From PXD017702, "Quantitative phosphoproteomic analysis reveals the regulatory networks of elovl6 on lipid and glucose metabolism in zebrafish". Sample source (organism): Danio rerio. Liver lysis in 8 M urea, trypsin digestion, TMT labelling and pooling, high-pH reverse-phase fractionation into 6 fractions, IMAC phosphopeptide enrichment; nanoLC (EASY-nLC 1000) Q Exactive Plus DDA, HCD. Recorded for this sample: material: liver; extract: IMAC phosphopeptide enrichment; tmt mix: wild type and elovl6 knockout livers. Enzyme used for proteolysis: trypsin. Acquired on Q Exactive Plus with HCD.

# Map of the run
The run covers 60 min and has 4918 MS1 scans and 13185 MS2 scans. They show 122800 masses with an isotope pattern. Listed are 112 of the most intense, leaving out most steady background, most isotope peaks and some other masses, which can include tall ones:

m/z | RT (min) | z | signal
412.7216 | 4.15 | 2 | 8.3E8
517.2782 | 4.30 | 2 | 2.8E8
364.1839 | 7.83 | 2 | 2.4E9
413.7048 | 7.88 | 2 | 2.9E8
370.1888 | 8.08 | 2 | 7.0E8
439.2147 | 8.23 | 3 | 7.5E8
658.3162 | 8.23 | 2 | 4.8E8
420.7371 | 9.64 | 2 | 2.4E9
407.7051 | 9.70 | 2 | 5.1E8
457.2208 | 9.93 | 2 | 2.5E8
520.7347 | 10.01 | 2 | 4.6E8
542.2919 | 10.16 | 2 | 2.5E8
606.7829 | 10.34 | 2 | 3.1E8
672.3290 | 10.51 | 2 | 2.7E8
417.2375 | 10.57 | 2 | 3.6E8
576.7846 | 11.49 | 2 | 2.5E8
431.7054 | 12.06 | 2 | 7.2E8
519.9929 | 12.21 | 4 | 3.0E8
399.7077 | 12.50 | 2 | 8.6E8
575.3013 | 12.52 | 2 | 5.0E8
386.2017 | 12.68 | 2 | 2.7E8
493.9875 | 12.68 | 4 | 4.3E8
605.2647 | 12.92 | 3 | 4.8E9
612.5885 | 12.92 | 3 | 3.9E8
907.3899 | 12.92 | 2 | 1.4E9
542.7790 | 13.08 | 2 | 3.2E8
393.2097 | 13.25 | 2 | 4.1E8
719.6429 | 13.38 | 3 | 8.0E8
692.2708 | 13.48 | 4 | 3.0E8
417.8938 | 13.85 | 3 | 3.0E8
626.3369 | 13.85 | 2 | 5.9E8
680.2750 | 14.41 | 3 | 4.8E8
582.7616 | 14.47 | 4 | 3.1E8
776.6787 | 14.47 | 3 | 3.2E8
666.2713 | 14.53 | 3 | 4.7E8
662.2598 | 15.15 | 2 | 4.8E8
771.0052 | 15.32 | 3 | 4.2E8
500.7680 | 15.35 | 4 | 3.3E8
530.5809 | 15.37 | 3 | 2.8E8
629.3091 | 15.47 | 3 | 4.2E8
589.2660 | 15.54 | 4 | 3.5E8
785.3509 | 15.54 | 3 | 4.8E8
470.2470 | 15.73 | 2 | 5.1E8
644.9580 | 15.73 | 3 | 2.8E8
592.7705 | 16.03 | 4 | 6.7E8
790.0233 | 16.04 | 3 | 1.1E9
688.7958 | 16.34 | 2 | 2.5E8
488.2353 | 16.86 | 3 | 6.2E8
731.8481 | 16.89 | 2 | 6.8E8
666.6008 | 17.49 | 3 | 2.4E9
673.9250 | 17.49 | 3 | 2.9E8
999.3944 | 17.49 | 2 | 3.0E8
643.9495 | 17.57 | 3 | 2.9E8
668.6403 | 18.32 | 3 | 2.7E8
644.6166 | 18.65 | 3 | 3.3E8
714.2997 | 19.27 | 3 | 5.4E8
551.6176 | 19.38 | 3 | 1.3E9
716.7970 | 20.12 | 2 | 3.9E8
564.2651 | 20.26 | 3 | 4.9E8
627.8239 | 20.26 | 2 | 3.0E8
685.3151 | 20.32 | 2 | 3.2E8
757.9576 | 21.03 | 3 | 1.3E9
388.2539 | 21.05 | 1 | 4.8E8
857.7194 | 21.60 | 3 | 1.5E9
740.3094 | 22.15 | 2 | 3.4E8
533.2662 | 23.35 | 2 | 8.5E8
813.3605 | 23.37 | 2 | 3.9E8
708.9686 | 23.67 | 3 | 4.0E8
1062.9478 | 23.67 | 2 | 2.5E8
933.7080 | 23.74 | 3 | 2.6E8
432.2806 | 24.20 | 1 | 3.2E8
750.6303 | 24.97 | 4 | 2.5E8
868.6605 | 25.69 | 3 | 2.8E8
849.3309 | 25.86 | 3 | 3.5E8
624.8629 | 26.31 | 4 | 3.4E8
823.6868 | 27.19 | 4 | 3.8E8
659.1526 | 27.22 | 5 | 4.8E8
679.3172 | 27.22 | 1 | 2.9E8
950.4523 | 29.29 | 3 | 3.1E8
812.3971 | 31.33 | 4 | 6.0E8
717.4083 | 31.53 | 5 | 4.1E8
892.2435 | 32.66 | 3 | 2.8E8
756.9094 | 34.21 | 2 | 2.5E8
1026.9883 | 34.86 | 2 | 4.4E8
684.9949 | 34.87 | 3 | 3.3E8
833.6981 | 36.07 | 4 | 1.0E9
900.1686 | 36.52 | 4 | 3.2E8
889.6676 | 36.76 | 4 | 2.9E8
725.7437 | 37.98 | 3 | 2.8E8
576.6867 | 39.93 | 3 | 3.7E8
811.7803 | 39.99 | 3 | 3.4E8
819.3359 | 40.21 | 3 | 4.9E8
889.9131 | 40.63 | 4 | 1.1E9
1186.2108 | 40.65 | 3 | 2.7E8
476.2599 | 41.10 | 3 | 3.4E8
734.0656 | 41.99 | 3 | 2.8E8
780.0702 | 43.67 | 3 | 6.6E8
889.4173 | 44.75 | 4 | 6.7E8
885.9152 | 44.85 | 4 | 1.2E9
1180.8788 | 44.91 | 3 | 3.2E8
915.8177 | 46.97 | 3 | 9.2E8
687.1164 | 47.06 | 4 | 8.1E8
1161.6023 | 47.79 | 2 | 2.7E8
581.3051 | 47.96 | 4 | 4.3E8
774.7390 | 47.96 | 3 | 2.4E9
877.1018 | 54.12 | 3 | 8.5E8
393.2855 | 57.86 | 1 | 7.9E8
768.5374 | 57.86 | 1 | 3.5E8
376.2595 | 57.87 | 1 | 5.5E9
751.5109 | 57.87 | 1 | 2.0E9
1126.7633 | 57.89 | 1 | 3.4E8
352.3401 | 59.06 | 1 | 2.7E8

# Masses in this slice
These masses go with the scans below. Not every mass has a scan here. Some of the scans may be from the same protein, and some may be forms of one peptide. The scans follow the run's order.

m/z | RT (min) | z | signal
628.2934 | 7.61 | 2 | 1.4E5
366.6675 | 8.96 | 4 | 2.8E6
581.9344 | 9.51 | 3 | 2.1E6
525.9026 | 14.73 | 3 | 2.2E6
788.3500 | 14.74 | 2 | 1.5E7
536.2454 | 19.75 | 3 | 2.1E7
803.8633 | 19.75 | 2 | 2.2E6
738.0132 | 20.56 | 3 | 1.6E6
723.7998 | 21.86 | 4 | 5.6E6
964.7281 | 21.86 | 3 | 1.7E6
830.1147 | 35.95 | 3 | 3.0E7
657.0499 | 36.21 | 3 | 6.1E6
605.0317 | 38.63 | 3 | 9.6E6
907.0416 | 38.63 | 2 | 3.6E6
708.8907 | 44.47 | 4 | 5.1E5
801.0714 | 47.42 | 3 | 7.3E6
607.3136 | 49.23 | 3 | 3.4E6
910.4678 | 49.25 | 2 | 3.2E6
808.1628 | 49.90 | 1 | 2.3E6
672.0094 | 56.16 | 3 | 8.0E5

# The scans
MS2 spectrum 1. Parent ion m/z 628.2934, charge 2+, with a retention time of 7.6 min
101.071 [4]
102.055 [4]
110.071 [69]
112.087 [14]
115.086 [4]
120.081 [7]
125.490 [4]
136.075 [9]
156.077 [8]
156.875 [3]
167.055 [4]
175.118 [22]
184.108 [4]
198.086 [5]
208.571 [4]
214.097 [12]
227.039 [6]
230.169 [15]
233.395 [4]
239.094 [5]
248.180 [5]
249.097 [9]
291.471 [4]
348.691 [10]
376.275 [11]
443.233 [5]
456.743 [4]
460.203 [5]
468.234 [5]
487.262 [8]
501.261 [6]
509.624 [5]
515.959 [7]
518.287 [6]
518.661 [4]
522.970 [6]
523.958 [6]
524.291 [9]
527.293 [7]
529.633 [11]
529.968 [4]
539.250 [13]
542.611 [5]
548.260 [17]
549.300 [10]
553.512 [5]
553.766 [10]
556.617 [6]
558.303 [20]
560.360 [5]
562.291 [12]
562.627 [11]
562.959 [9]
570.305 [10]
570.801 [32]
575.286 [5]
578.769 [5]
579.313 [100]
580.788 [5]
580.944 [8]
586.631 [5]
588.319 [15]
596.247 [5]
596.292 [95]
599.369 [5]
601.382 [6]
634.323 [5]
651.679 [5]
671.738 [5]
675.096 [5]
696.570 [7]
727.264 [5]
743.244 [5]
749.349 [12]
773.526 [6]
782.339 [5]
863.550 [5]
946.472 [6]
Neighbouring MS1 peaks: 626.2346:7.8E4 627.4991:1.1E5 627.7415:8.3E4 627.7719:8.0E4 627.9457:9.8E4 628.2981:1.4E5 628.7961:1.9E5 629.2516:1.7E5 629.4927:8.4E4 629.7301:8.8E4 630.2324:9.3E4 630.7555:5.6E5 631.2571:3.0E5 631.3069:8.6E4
Matches: no confident match

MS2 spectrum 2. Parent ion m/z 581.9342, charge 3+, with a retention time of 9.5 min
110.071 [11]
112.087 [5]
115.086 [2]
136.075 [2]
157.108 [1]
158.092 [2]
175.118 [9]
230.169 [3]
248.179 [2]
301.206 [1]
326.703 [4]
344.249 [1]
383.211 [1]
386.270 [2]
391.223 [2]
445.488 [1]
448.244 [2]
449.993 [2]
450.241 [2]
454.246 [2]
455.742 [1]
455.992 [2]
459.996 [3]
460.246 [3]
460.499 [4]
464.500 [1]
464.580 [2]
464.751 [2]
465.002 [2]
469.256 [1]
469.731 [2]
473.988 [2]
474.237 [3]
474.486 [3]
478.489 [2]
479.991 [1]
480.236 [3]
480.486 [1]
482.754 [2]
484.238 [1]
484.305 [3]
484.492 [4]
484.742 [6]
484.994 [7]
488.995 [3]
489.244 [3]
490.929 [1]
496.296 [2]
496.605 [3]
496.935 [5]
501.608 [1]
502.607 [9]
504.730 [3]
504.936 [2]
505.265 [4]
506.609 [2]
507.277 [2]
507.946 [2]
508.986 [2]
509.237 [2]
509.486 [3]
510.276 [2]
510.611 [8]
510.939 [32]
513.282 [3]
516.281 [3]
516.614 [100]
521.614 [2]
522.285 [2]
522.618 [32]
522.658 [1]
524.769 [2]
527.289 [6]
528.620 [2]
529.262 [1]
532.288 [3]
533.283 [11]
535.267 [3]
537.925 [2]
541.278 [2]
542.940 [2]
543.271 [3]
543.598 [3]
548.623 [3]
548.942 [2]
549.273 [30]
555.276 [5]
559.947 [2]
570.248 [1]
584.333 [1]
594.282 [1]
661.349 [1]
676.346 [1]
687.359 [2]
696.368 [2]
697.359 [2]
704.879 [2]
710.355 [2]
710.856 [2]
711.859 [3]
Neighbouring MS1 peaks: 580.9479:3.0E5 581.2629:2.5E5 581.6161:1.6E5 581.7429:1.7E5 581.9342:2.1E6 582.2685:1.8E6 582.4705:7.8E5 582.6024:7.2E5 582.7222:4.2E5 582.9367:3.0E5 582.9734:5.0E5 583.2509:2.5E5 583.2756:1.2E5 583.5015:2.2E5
Matches:
1. [+229.1629]-RES[+79.9663]S[+79.9663]NERIHAR | 0.90
From: Pre-mRNA-splicing factor 38B isoform X1 (prpf38b, A0AC58GN07)
Marked peaks: Imm-H at 110.071; Imm-R-NH3 at 112.087; y1-H2O at 157.108; y1-NH3 at 158.092; y1 at 175.118; whole tag at 230.169; y5 2+ at 326.703; y3 at 383.211; b1 at 386.270; y6 2+ at 391.223; y7 2+ at 448.244; y8-H3PO4 2+ at 482.754; y4 at 496.296; p-H3PO4 3+ at 549.273; b3-H3PO4 at 584.333

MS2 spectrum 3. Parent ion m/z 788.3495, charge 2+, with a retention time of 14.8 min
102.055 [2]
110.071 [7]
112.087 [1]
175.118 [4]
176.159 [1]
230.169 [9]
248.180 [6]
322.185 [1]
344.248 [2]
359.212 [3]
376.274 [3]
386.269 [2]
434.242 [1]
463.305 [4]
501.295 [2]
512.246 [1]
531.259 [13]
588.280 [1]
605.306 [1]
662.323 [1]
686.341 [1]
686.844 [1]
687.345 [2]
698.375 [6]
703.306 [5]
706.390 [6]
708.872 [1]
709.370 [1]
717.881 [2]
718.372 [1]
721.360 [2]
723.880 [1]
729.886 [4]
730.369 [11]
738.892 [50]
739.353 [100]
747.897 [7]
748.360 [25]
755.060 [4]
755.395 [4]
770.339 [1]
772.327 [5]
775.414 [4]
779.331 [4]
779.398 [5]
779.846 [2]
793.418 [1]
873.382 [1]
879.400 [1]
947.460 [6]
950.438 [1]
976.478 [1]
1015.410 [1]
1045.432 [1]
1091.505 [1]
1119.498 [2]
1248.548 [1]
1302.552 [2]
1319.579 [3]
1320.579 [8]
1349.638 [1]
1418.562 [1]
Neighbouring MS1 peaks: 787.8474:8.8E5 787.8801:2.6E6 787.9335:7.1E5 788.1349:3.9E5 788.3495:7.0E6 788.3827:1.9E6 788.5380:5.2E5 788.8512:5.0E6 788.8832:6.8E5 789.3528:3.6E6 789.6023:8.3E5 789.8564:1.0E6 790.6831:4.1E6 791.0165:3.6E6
Matches:
1. [+229.1629]-EGDGDS[+79.9663]GGESK[+229.1629] | 0.99
From: N-terminal amino-acid N(alpha)-acetyltransferase NatA (naa10, Q7T3B8)
Marked peaks: Imm-E at 102.055; whole tag at 230.169; b1 at 359.212; y1 at 376.274; y2 at 463.305; b3 at 531.259; b4 at 588.280; b5 at 703.306; y5 at 706.390; p-H3PO4 2+ at 739.353; b6-H3PO4 at 772.327; y6-H3PO4 at 775.414; y6 at 873.382; y8-H3PO4 at 947.460; b9-H3PO4 at 1015.410; y8 at 1045.432; y10-H3PO4 at 1119.498

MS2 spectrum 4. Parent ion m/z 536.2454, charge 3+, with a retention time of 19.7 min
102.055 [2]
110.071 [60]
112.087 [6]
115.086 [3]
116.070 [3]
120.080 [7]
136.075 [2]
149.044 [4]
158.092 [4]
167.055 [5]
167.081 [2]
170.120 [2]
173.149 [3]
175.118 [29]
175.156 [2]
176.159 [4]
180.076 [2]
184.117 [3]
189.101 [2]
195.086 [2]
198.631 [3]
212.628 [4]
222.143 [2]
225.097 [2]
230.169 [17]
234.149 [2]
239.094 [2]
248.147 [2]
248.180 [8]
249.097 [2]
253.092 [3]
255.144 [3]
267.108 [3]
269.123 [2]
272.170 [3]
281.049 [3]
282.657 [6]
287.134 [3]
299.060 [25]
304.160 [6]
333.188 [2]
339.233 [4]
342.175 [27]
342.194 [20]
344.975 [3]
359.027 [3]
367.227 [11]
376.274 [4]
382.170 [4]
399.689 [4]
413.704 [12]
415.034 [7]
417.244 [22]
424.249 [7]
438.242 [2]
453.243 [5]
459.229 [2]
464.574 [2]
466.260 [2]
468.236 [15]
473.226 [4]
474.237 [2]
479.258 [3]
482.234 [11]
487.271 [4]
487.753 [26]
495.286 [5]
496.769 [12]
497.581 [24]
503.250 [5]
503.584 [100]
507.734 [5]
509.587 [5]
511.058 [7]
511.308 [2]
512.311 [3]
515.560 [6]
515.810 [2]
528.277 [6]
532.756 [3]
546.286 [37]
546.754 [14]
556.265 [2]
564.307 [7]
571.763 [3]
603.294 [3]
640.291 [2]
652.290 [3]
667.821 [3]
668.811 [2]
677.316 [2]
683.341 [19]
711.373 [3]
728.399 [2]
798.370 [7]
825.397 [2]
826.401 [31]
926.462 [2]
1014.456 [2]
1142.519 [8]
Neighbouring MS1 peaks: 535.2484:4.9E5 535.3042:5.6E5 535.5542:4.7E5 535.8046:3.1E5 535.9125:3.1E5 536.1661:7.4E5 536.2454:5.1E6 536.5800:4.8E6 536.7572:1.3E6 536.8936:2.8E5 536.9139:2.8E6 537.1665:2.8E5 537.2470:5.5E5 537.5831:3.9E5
Matches:
1. [+229.1629]-HGAS[+79.9663]FDHELER | 0.99
From: Pre-mRNA-splicing factor 38B isoform X1 (prpf38b, A0AC58GN07)
Marked peaks: Imm-E at 102.055; Imm-H at 110.071; Imm-R-NH3 at 112.087; Imm-F at 120.080; y1-NH3 at 158.092; y1 at 175.118; b1 2+ at 184.117; b2 2+ at 212.628; int. DH-CO at 225.097; whole tag at 230.169; b3 2+ at 248.147; int. HE-H2O at 249.097; int. DH at 253.092; int. HE at 267.108; b4-H3PO4 2+ at 282.657; y2-NH3 at 287.134; y2 at 304.160; a1 at 339.233; y5 2+ at 342.175; b1 at 367.227; y6 2+ at 399.689; b6-H3PO4 2+ at 413.704; y3 at 417.244; b2 at 424.249; y7 2+ at 473.226; b7-H3PO4 2+ at 482.234; b3 at 495.286; p-H3PO4 3+ at 503.584; y8-H3PO4 2+ at 507.734; y4-H2O at 528.277; y4 at 546.286; b8-H3PO4 2+ at 546.754; b4-H3PO4 at 564.307; y10-H3PO4 2+ at 571.763; b9-H3PO4 2+ at 603.294; b9 2+ at 652.290; b10-H3PO4 2+ at 667.821; y5 at 683.341; b5-H3PO4 at 711.373; y6 at 798.370; b6-H3PO4 at 826.401; y8-H3PO4 at 1014.456; y10-H3PO4 at 1142.519

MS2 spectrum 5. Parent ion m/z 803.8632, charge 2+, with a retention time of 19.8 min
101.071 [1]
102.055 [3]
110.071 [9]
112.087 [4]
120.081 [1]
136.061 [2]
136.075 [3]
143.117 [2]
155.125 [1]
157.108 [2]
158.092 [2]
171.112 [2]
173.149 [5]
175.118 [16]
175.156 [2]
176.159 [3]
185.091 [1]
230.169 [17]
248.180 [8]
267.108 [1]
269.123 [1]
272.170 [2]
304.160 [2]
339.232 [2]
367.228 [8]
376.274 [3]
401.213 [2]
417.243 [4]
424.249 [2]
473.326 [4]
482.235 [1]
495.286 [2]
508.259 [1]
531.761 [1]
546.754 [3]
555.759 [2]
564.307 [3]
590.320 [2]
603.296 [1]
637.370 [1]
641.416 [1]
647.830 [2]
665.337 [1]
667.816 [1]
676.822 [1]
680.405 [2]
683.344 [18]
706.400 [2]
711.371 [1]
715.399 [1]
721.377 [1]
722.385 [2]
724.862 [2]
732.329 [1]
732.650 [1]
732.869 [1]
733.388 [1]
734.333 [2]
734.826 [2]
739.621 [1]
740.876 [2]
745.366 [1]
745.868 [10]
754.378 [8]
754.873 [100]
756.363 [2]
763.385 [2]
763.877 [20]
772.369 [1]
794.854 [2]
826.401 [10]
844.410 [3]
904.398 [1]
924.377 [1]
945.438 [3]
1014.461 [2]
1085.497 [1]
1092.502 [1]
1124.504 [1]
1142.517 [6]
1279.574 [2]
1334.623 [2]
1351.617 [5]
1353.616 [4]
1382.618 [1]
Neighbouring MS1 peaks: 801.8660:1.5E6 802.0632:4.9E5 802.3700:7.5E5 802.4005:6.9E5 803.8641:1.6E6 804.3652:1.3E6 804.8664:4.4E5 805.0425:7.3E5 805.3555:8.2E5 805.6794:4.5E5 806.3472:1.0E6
Same neutral mass as scan 4, in a different charge state and at about the same time. The peaks in common include that scan's b1, b2, b3, y1, y2, y3 and y5.
Matches:
1. [+229.1629]-HGAS[+79.9663]FDHELER | 0.99
From: Pre-mRNA-splicing factor 38B isoform X1 (prpf38b, A0AC58GN07)
Marked peaks: Imm-E at 102.055; Imm-H at 110.071; Imm-R-NH3 at 112.087; Imm-F at 120.081; y1-H2O at 157.108; y1-NH3 at 158.092; y1 at 175.118; whole tag at 230.169; int. HE at 267.108; y2 at 304.160; a1 at 339.232; b1 at 367.228; y3 at 417.243; b2 at 424.249; b7-H3PO4 2+ at 482.235; b3 at 495.286; b8-H3PO4 2+ at 546.754; b4-H3PO4 at 564.307; b9-H3PO4 2+ at 603.296; y5-H2O at 665.337; b10-H3PO4 2+ at 667.816; y5 at 683.344; b5-H3PO4 at 711.371; p-H3PO4 2+ at 754.873; p-H2O 2+ at 794.854; b6-H3PO4 at 826.401; b6 at 924.377; y7 at 945.438; y8-H3PO4 at 1014.461; y9-H3PO4 at 1085.497; b8-H3PO4 at 1092.502; y10-H3PO4 at 1142.517; b10-H3PO4 at 1334.623

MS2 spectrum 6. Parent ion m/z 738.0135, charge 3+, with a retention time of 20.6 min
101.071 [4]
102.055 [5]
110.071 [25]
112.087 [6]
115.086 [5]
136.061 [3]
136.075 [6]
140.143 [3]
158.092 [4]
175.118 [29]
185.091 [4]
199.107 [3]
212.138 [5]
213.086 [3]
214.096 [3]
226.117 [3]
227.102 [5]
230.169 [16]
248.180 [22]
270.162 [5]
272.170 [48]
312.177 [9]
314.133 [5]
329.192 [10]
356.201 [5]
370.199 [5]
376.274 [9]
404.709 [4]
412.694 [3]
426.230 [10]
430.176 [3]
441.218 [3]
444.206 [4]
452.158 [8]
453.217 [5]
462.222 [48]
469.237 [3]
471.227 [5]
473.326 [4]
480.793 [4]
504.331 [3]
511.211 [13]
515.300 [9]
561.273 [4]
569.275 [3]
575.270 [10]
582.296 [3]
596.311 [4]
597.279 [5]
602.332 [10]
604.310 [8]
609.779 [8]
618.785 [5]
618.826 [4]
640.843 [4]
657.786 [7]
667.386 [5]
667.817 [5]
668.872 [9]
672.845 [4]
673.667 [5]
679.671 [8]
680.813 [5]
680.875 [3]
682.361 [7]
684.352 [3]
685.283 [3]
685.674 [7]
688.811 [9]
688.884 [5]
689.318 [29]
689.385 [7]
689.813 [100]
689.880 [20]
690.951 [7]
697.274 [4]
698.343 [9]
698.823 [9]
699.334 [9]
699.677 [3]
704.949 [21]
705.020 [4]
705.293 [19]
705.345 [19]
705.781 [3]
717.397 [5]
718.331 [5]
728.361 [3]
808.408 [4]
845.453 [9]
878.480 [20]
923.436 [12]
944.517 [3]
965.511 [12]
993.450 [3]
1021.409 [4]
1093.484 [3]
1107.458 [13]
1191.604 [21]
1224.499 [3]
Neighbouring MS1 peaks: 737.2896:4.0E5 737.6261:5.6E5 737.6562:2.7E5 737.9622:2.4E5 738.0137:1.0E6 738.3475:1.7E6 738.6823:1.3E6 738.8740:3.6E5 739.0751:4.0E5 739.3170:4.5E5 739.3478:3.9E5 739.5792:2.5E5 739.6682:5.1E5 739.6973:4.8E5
Matches:
1. [+229.1629]-GVESHS[+79.9663]DPESPVLQEHR | 0.99
From: [histone H3]-lysine(4) N-methyltransferase (kmt2bb, F8W580)
Marked peaks: Imm-Q at 101.071; Imm-E at 102.055; Imm-H at 110.071; Imm-R-NH3 at 112.087; y1-NH3 at 158.092; y1 at 175.118; whole tag at 230.169; y2 at 312.177; int. PES at 314.133; b5 2+ at 370.199; b6-H3PO4 2+ at 404.709; y3 at 441.218; b7-H3PO4 2+ at 462.222; b7 2+ at 511.211; b3 at 515.300; y4 at 569.275; b9-H3PO4 2+ at 575.270; y10 2+ at 596.311; b4 at 602.332; b10-H3PO4 2+ at 618.785; y5 at 682.361; p-H3PO4 3+ at 705.345; b6-H3PO4 at 808.408; y7 at 878.480; b7-H3PO4 at 923.436; y8 at 965.511; b7 at 1021.409; y10 at 1191.604

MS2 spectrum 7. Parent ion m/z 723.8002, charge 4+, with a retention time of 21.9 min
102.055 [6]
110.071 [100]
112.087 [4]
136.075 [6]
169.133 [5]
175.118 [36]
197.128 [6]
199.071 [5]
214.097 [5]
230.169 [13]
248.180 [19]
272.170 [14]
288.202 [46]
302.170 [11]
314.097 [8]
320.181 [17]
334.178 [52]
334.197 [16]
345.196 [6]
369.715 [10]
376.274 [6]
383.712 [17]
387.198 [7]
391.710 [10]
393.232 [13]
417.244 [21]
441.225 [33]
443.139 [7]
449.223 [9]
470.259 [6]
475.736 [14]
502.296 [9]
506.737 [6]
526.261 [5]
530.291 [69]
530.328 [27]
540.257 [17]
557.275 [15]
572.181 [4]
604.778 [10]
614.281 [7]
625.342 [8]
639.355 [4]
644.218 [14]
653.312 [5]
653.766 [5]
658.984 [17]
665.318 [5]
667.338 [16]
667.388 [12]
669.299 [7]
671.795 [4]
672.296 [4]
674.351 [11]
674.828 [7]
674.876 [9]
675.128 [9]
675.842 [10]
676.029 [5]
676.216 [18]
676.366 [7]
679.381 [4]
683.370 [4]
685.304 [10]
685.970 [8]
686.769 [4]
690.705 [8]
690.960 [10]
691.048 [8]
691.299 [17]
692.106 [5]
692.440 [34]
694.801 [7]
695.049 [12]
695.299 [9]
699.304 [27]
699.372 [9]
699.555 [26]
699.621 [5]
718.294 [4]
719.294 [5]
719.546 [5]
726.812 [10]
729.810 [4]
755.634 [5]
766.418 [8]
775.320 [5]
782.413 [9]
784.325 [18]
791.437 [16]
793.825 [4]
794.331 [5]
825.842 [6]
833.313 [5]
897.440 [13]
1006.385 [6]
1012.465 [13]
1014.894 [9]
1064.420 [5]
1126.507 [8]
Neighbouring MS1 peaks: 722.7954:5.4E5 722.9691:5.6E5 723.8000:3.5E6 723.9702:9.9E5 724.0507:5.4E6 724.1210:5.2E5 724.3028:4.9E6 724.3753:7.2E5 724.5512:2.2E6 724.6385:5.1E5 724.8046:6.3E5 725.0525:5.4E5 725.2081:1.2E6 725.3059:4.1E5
Matches:
1. [+229.1629]-YHHVDS[+79.9663]EEEDDTNDDDHLEIR | 0.99
From: non-specific serine/threonine protein kinase (mast2, E7F723)
Marked peaks: Imm-E at 102.055; Imm-H at 110.071; Imm-R-NH3 at 112.087; Imm-Y at 136.075; y1 at 175.118; whole tag at 230.169; y2 at 288.202; b3 2+ at 334.178; y5 2+ at 334.197; b4 2+ at 383.712; y6 2+ at 391.710; b1 at 393.232; y3 at 417.244; b5 2+ at 441.225; y7 2+ at 449.223; b6-H3PO4 2+ at 475.736; a2 at 502.296; y8 2+ at 506.737; b2 at 530.291; y4 at 530.328; b7-H3PO4 2+ at 540.257; b8-H3PO4 2+ at 604.778; y10 2+ at 614.281; a3 at 639.355; b8 2+ at 653.766; y5 at 667.388; b9-H3PO4 2+ at 669.299; y11 2+ at 671.795; y11 2+ isotope at 672.296; p-H3PO4 4+ at 699.304; p-H3PO4 4+ isotope at 699.555; b9 2+ at 718.294; p-H2O 4+ at 719.294; p-NH3 4+ at 719.546; b10-H3PO4 2+ at 726.812; b4 at 766.418; y6 at 782.413; b11-H3PO4 2+ at 784.325; y13 2+ at 793.825; y13 2+ isotope at 794.331; b11 2+ at 833.313; y7 at 897.440; y8 at 1012.465; y17-H3PO4 2+ at 1014.894; b16-H3PO4 2+ at 1064.420; y9 at 1126.507

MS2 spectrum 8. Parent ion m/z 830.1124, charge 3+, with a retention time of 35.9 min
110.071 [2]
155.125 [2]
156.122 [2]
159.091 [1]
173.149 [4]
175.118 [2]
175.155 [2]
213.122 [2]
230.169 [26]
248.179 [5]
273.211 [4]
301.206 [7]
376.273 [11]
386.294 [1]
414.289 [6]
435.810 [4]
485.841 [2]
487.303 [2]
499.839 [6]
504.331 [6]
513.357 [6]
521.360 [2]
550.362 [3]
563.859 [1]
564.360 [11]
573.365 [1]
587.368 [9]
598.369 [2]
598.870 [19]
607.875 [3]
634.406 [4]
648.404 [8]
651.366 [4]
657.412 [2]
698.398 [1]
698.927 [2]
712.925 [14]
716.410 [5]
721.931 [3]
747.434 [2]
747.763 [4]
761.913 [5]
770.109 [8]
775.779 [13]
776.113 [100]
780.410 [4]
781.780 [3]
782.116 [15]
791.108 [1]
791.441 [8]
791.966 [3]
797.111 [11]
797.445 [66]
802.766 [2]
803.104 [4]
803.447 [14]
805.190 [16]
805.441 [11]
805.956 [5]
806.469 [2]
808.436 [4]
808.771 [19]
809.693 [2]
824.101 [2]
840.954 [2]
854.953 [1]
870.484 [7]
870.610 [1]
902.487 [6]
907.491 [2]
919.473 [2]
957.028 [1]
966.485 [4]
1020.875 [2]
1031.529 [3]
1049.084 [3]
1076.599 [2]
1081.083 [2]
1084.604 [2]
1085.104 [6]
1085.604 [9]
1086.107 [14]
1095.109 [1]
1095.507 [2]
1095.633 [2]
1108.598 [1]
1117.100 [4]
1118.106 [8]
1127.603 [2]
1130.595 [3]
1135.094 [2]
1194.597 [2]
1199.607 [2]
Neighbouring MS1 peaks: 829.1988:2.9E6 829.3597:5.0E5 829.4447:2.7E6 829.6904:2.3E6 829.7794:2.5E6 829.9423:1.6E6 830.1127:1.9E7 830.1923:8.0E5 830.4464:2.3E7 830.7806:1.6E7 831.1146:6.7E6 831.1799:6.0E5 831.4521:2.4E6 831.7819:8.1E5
Matches: unknown

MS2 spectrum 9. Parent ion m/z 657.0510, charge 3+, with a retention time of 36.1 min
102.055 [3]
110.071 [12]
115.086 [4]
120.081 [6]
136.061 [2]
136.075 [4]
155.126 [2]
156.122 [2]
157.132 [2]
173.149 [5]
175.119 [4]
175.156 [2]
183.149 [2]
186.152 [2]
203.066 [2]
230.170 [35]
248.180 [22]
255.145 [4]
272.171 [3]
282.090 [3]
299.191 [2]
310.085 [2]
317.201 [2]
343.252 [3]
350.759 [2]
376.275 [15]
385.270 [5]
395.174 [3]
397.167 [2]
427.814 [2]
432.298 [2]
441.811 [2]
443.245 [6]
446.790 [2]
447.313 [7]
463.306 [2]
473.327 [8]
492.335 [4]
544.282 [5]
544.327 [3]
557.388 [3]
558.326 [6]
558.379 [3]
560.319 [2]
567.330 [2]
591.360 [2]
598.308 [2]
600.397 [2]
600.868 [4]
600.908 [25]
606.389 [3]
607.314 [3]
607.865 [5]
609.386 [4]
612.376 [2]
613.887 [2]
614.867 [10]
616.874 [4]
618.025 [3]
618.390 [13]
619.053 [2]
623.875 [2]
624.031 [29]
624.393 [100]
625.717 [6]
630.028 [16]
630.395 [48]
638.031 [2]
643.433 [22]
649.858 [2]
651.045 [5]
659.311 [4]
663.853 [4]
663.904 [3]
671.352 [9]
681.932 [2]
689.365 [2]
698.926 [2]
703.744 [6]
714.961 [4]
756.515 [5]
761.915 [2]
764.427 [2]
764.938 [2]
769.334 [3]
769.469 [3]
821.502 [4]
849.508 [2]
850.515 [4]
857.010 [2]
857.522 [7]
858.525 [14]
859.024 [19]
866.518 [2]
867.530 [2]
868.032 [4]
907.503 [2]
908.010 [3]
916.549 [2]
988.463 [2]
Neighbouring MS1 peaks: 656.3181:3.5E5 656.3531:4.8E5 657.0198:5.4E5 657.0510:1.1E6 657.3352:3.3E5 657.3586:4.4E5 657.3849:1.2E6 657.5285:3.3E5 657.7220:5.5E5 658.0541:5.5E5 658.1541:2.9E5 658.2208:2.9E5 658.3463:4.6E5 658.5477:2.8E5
Matches:
1. [+229.1629]-SGS[+79.9663]LDSK[+229.1629]LPVAK[+229.1629] | 0.75
2. [+229.1629]-S[+79.9663]GSLDSK[+229.1629]LPVAK[+229.1629] | 0.25
Positional isomers that this scan does not fully resolve.
From: Zinc finger CCCH domain-containing protein 6 (zc3h6, A0A8N7UVR9)
Marked peaks, assuming the first: whole tag at 230.170; b1 at 317.201; y1 at 376.275; b3-H3PO4 at 443.245; y2 at 447.313; y6 2+ at 557.388; b7-H3PO4 2+ at 558.326; int. SK[+229.1629]L at 558.379; int. DSK[+229.1629] at 560.319; b7-H2O 2+ at 598.308; y7 2+ at 600.908; b7 2+ at 607.314; b8-H3PO4 2+ at 614.867; p-H3PO4 3+ at 624.393; y4 at 643.433; p-H2O 3+ at 651.045; b8 2+ at 663.853; b5-H3PO4 at 671.352; y9 2+ at 714.961; y5 at 756.515; b10 2+ at 761.915; b5 at 769.334

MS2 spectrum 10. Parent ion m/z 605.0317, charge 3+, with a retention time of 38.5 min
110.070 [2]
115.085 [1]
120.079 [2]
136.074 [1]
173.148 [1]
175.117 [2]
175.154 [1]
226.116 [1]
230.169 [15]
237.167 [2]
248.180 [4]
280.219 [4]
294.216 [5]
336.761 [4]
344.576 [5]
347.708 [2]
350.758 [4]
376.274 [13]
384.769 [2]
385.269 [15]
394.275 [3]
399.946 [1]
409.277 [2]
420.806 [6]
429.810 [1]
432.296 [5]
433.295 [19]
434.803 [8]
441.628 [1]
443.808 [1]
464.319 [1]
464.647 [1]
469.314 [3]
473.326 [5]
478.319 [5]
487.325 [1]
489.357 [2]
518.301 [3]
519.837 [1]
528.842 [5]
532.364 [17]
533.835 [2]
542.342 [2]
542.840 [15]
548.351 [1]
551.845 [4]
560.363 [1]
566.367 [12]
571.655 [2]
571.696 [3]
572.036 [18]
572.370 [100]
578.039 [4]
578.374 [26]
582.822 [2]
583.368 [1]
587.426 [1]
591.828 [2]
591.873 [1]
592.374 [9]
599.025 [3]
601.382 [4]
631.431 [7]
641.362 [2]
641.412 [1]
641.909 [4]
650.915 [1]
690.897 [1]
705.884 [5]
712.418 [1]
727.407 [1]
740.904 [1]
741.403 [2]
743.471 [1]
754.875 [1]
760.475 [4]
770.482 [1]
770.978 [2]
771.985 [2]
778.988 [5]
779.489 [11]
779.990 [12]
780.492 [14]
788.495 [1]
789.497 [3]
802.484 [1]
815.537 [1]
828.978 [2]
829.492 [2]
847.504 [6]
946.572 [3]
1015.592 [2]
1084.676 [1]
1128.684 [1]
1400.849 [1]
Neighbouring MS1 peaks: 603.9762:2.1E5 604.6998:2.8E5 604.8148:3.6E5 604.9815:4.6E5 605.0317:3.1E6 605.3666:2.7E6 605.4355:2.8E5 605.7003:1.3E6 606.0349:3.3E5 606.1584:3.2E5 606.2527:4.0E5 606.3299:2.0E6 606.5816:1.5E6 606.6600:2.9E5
Matches:
1. [+229.1629]-K[+229.1629]LS[+79.9663]VSEVVGK[+229.1629] | 0.99
From: WD repeat-containing protein 7 isoform X1 (wdr7, A0AC58IBW0)
Marked peaks: whole tag at 230.169; b1 2+ at 294.216; b2 2+ at 350.758; y1 at 376.274; b3-H3PO4 2+ at 385.269; y2 at 433.295; b4-H3PO4 2+ at 434.803; b5-H3PO4 2+ at 478.319; b5-H2O 2+ at 518.301; y3 at 532.364; b6-H3PO4 2+ at 542.840; p-H3PO4 3+ at 572.370; b6-H2O 2+ at 582.822; b1 at 587.426; b6 2+ at 591.828; b7-H3PO4 2+ at 592.374; p-H2O 3+ at 599.025; y4 at 631.431; b7 2+ at 641.362; b8-H3PO4 2+ at 641.909; b8 2+ at 690.897; y5 at 760.475; y6-H2O at 829.492; y6 at 847.504; y7 at 946.572; y8-H3PO4 at 1015.592; b6-H3PO4 at 1084.676; y9-H3PO4 at 1128.684

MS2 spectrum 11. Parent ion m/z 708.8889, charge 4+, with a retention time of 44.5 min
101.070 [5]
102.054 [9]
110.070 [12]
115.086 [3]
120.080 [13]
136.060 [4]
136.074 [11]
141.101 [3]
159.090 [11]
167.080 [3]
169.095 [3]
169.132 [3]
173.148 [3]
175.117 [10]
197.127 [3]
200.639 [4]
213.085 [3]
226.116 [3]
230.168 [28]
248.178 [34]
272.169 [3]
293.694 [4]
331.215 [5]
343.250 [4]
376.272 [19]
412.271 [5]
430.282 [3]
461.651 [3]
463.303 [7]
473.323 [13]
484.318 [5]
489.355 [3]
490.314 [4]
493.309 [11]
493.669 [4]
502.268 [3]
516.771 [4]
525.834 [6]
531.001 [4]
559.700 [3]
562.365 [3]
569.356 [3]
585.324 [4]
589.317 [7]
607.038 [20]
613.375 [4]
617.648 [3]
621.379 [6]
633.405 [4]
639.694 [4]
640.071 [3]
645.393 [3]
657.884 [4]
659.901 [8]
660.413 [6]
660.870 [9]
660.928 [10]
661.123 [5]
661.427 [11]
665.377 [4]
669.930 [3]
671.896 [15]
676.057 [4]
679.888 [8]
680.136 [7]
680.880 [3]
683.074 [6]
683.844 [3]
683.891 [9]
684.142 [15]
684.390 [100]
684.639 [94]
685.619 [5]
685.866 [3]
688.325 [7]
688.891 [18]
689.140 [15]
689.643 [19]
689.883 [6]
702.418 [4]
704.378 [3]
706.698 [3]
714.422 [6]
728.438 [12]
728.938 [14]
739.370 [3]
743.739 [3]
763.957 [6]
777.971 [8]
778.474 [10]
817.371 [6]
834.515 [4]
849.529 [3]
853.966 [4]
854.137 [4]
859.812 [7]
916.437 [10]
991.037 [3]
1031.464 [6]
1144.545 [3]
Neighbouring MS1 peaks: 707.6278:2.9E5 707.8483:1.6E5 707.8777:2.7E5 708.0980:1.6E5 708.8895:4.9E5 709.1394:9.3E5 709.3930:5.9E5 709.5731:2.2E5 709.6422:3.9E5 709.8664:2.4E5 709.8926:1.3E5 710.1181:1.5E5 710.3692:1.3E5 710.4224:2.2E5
Matches:
1. [+229.1629]-SIRPAPSIK[+229.1629]S[+79.9663]LLDVEGEQQAR | 0.60
2. [+229.1629]-SIRPAPS[+79.9663]IK[+229.1629]SLLDVEGEQQAR | 0.35
Positional isomers that this scan does not fully resolve.
From: Capping protein, Arp2/3 and myosin-I linker protein 2 isoform X1 (carmil2, A0AC58HU45)
Marked peaks, assuming the first: Imm-Q at 101.070; Imm-E at 102.054; y1 at 175.117; whole tag at 230.168; b3 2+ at 293.694; b2-H2O at 412.271; b2 at 430.282; y4 at 502.268; b3-NH3 at 569.356; b13 3+ at 639.694; p-H3PO4 4+ at 684.390; p-H3PO4 4+ isotope at 684.639; y6 at 688.325; p-H2O 4+ at 704.378; y7 at 817.371; y8 at 916.437; y16-H3PO4 2+ at 991.037; y9 at 1031.464; y10 at 1144.545

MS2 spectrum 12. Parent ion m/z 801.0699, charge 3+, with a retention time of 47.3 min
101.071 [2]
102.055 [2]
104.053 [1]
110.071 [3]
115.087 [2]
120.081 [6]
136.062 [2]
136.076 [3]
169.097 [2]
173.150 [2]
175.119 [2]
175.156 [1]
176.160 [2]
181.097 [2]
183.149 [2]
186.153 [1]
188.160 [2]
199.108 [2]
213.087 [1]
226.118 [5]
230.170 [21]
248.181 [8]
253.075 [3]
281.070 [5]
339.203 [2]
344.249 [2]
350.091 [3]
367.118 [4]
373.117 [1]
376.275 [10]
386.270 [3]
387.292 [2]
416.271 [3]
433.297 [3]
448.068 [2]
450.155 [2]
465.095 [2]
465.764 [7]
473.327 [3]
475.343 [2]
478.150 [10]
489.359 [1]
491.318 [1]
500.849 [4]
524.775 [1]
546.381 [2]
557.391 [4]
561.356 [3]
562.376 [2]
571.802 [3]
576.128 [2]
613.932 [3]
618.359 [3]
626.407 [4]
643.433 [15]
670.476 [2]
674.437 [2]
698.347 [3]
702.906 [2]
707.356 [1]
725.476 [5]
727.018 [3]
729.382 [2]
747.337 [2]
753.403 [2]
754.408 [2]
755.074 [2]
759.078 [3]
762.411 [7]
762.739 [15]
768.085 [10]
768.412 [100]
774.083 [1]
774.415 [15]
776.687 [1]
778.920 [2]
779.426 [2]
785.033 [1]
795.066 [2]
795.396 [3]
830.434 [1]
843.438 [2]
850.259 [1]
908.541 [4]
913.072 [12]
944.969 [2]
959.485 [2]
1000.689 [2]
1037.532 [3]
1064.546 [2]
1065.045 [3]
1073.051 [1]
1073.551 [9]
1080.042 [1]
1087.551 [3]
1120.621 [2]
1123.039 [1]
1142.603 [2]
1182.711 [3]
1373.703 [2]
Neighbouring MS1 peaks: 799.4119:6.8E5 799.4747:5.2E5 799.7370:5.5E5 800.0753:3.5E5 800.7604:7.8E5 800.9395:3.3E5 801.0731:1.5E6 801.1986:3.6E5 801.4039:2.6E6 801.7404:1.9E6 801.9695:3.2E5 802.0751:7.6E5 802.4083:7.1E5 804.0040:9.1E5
Matches: unknown

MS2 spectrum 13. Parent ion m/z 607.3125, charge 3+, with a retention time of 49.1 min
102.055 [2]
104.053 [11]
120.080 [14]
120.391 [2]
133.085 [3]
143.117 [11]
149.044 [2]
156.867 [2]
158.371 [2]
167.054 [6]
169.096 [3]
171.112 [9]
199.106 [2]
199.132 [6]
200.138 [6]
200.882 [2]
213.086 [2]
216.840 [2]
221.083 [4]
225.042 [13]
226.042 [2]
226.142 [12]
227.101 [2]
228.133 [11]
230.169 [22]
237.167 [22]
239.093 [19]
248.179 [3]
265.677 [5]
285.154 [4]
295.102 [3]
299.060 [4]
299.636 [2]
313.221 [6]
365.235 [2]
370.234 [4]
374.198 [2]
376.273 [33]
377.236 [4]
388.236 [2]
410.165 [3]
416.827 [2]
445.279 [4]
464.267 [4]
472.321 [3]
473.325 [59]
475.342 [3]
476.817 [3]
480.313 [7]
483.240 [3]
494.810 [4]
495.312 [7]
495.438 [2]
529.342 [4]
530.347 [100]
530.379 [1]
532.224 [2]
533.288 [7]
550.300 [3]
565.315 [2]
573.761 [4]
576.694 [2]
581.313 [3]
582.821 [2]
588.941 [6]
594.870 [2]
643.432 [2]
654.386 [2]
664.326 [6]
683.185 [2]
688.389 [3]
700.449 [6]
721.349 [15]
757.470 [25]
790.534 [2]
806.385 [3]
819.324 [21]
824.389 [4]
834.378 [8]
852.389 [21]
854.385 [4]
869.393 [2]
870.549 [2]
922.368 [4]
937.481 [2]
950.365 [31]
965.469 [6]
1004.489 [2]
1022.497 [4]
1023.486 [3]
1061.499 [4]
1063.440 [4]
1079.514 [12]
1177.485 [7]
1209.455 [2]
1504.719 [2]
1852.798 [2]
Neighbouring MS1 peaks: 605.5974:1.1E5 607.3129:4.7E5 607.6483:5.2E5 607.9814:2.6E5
Matches:
1. [+229.1629]-FSS[+79.9663]MGMLGGIGPK[+229.1629] | 0.98
From: Myosin light chain kinase, smooth muscle (mylkb, E7FDK2)
Marked peaks: Imm-M at 104.053; Imm-F at 120.080; int. LG-CO at 143.117; int. LG at 171.112; int. LGG at 228.133; whole tag at 230.169; y2 2+ at 237.167; y3 2+ at 265.677; int. GGIG at 285.154; y1 at 376.273; b1 at 377.236; b2 at 464.267; y2 at 473.325; y3 at 530.347; b3-H3PO4 at 533.288; y4 at 643.432; b4-H3PO4 at 664.326; y5 at 700.449; b5-H3PO4 at 721.349; y6 at 757.470; b5 at 819.324; b6-H3PO4 at 852.389; y7 at 870.549; a6 at 922.368; b6 at 950.365; b7-H3PO4 at 965.469; b8-H3PO4 at 1022.497; b7 at 1063.440; b9-H3PO4 at 1079.514; b9 at 1177.485

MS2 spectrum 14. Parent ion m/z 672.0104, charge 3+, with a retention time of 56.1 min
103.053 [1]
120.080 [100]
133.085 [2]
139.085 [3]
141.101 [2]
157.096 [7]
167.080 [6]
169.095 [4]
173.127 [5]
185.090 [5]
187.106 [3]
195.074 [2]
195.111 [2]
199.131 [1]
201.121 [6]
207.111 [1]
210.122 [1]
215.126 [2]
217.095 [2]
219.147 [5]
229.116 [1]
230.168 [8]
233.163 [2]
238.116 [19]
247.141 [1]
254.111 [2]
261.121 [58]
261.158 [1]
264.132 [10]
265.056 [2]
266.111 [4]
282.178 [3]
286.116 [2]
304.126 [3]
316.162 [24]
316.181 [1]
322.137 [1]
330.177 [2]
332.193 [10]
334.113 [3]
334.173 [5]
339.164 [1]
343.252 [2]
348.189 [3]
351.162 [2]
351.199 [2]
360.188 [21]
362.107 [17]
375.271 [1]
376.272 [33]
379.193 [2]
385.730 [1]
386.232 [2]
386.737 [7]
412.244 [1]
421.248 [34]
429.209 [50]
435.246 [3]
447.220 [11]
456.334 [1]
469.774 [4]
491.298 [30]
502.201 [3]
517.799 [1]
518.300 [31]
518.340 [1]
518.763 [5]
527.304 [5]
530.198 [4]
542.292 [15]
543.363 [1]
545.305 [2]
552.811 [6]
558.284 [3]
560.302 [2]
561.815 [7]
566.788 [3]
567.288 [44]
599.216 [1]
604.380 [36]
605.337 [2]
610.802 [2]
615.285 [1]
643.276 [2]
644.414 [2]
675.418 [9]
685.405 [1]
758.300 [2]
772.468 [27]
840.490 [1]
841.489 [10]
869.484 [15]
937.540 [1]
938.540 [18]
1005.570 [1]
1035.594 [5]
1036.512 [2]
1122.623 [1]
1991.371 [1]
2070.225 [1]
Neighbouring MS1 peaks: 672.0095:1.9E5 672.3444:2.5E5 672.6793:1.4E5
Matches:
1. [+42.0106]-AFVSLFSSPPS[+79.9663]PALDK[+229.1629] | 0.99
From: Zinc finger CCCH domain-containing protein 6 (zc3h6, A0A8N7UVR9)
Marked peaks: Imm-F at 120.080; int. PA-CO at 141.101; int. SP-CO at 157.096; int. SP-H2O at 167.080; int. PA at 169.095; int. SL-CO at 173.127; int. SP at 185.090; int. VS at 187.106; int. PP at 195.111; int. SL at 201.121; int. FV-CO at 219.147; int. LD at 229.116; whole tag at 230.168; int. LF-CO at 233.163; int. FV at 247.141; b2 at 261.121; int. LF at 261.158; int. PS[+79.9663] at 265.056; int. PAL at 282.178; int. FSS-H2O at 304.126; int. FVS-H2O at 316.162; int. FSS at 322.137; int. SLF-H2O at 330.177; a3 at 332.193; int. FVS at 334.173; int. SLF at 348.189; b3 at 360.188; int. PPS[+79.9663] at 362.107; y1 at 376.272; y5 2+ at 386.737; y6-H3PO4 2+ at 421.248; b4-H2O at 429.209; b4 at 447.220; y7-H3PO4 2+ at 469.774; y2 at 491.298; y8-H3PO4 2+ at 518.300; y7 2+ at 518.763; int. PPS[+79.9663]PA at 530.198; b5-H2O at 542.292; y8-H2O 2+ at 558.284; b5 at 560.302; y9-H3PO4 2+ at 561.815; y8 2+ at 567.288; y3 at 604.380; y10-H3PO4 2+ at 605.337; y9 2+ at 610.802; int. PPS[+79.9663]PAL at 643.276; y4 at 675.418; y5 at 772.468; y6-H3PO4 at 841.489; y7-H3PO4 at 938.540; y8-H3PO4 at 1035.594; y7 at 1036.512; y9-H3PO4 at 1122.623

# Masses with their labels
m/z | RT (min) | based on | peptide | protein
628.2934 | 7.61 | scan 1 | unassigned | -
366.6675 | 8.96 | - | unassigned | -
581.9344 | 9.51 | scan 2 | [+229.1629]-RES[+79.9663]S[+79.9663]NERIHAR | prpf38b
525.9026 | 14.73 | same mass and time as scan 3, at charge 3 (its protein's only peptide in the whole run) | [+229.1629]-EGDGDS[+79.9663]GGESK[+229.1629] | naa10 (rests on one peptide)
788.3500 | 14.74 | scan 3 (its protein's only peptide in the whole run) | [+229.1629]-EGDGDS[+79.9663]GGESK[+229.1629] | naa10 (rests on one peptide)
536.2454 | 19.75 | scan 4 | [+229.1629]-HGAS[+79.9663]FDHELER | prpf38b
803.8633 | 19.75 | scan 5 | [+229.1629]-HGAS[+79.9663]FDHELER | prpf38b
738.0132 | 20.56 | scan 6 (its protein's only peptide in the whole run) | [+229.1629]-GVESHS[+79.9663]DPESPVLQEHR | kmt2bb (rests on one peptide)
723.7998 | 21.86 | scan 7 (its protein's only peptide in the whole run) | [+229.1629]-YHHVDS[+79.9663]EEEDDTNDDDHLEIR | mast2 (rests on one peptide)
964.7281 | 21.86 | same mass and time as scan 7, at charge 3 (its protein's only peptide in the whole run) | [+229.1629]-YHHVDS[+79.9663]EEEDDTNDDDHLEIR | mast2 (rests on one peptide)
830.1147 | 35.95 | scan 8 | unassigned | -
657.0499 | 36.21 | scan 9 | [+229.1629]-SGS[+79.9663]LDSK[+229.1629]LPVAK[+229.1629] (site uncertain) | zc3h6
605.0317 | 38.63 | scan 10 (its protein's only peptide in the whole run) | [+229.1629]-K[+229.1629]LS[+79.9663]VSEVVGK[+229.1629] | wdr7 (rests on one peptide)
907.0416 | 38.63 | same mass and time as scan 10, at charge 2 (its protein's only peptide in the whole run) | [+229.1629]-K[+229.1629]LS[+79.9663]VSEVVGK[+229.1629] | wdr7 (rests on one peptide)
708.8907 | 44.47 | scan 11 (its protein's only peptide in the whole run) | [+229.1629]-SIRPAPSIK[+229.1629]S[+79.9663]LLDVEGEQQAR (site uncertain) | carmil2 (rests on one peptide)
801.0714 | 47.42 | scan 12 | unassigned | -
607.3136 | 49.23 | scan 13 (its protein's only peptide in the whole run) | [+229.1629]-FSS[+79.9663]MGMLGGIGPK[+229.1629] | mylkb (rests on one peptide)
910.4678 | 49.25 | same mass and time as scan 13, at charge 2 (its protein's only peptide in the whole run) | [+229.1629]-FSS[+79.9663]MGMLGGIGPK[+229.1629] | mylkb (rests on one peptide)
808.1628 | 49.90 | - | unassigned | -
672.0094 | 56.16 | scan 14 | [+42.0106]-AFVSLFSSPPS[+79.9663]PALDK[+229.1629] | zc3h6

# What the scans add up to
- Scans 2, 4 and 5: 2 peptides of Pre-mRNA-splicing factor 38B isoform X1 (prpf38b, A0AC58GN07). These scans cover residues 274-284 and 471-481 of its 501 residues.
- Scans 9 and 14: 2 peptides of Zinc finger CCCH domain-containing protein 6 (zc3h6, A0A8N7UVR9). These scans cover residues 2-17 and 924-935 of its 1134 residues.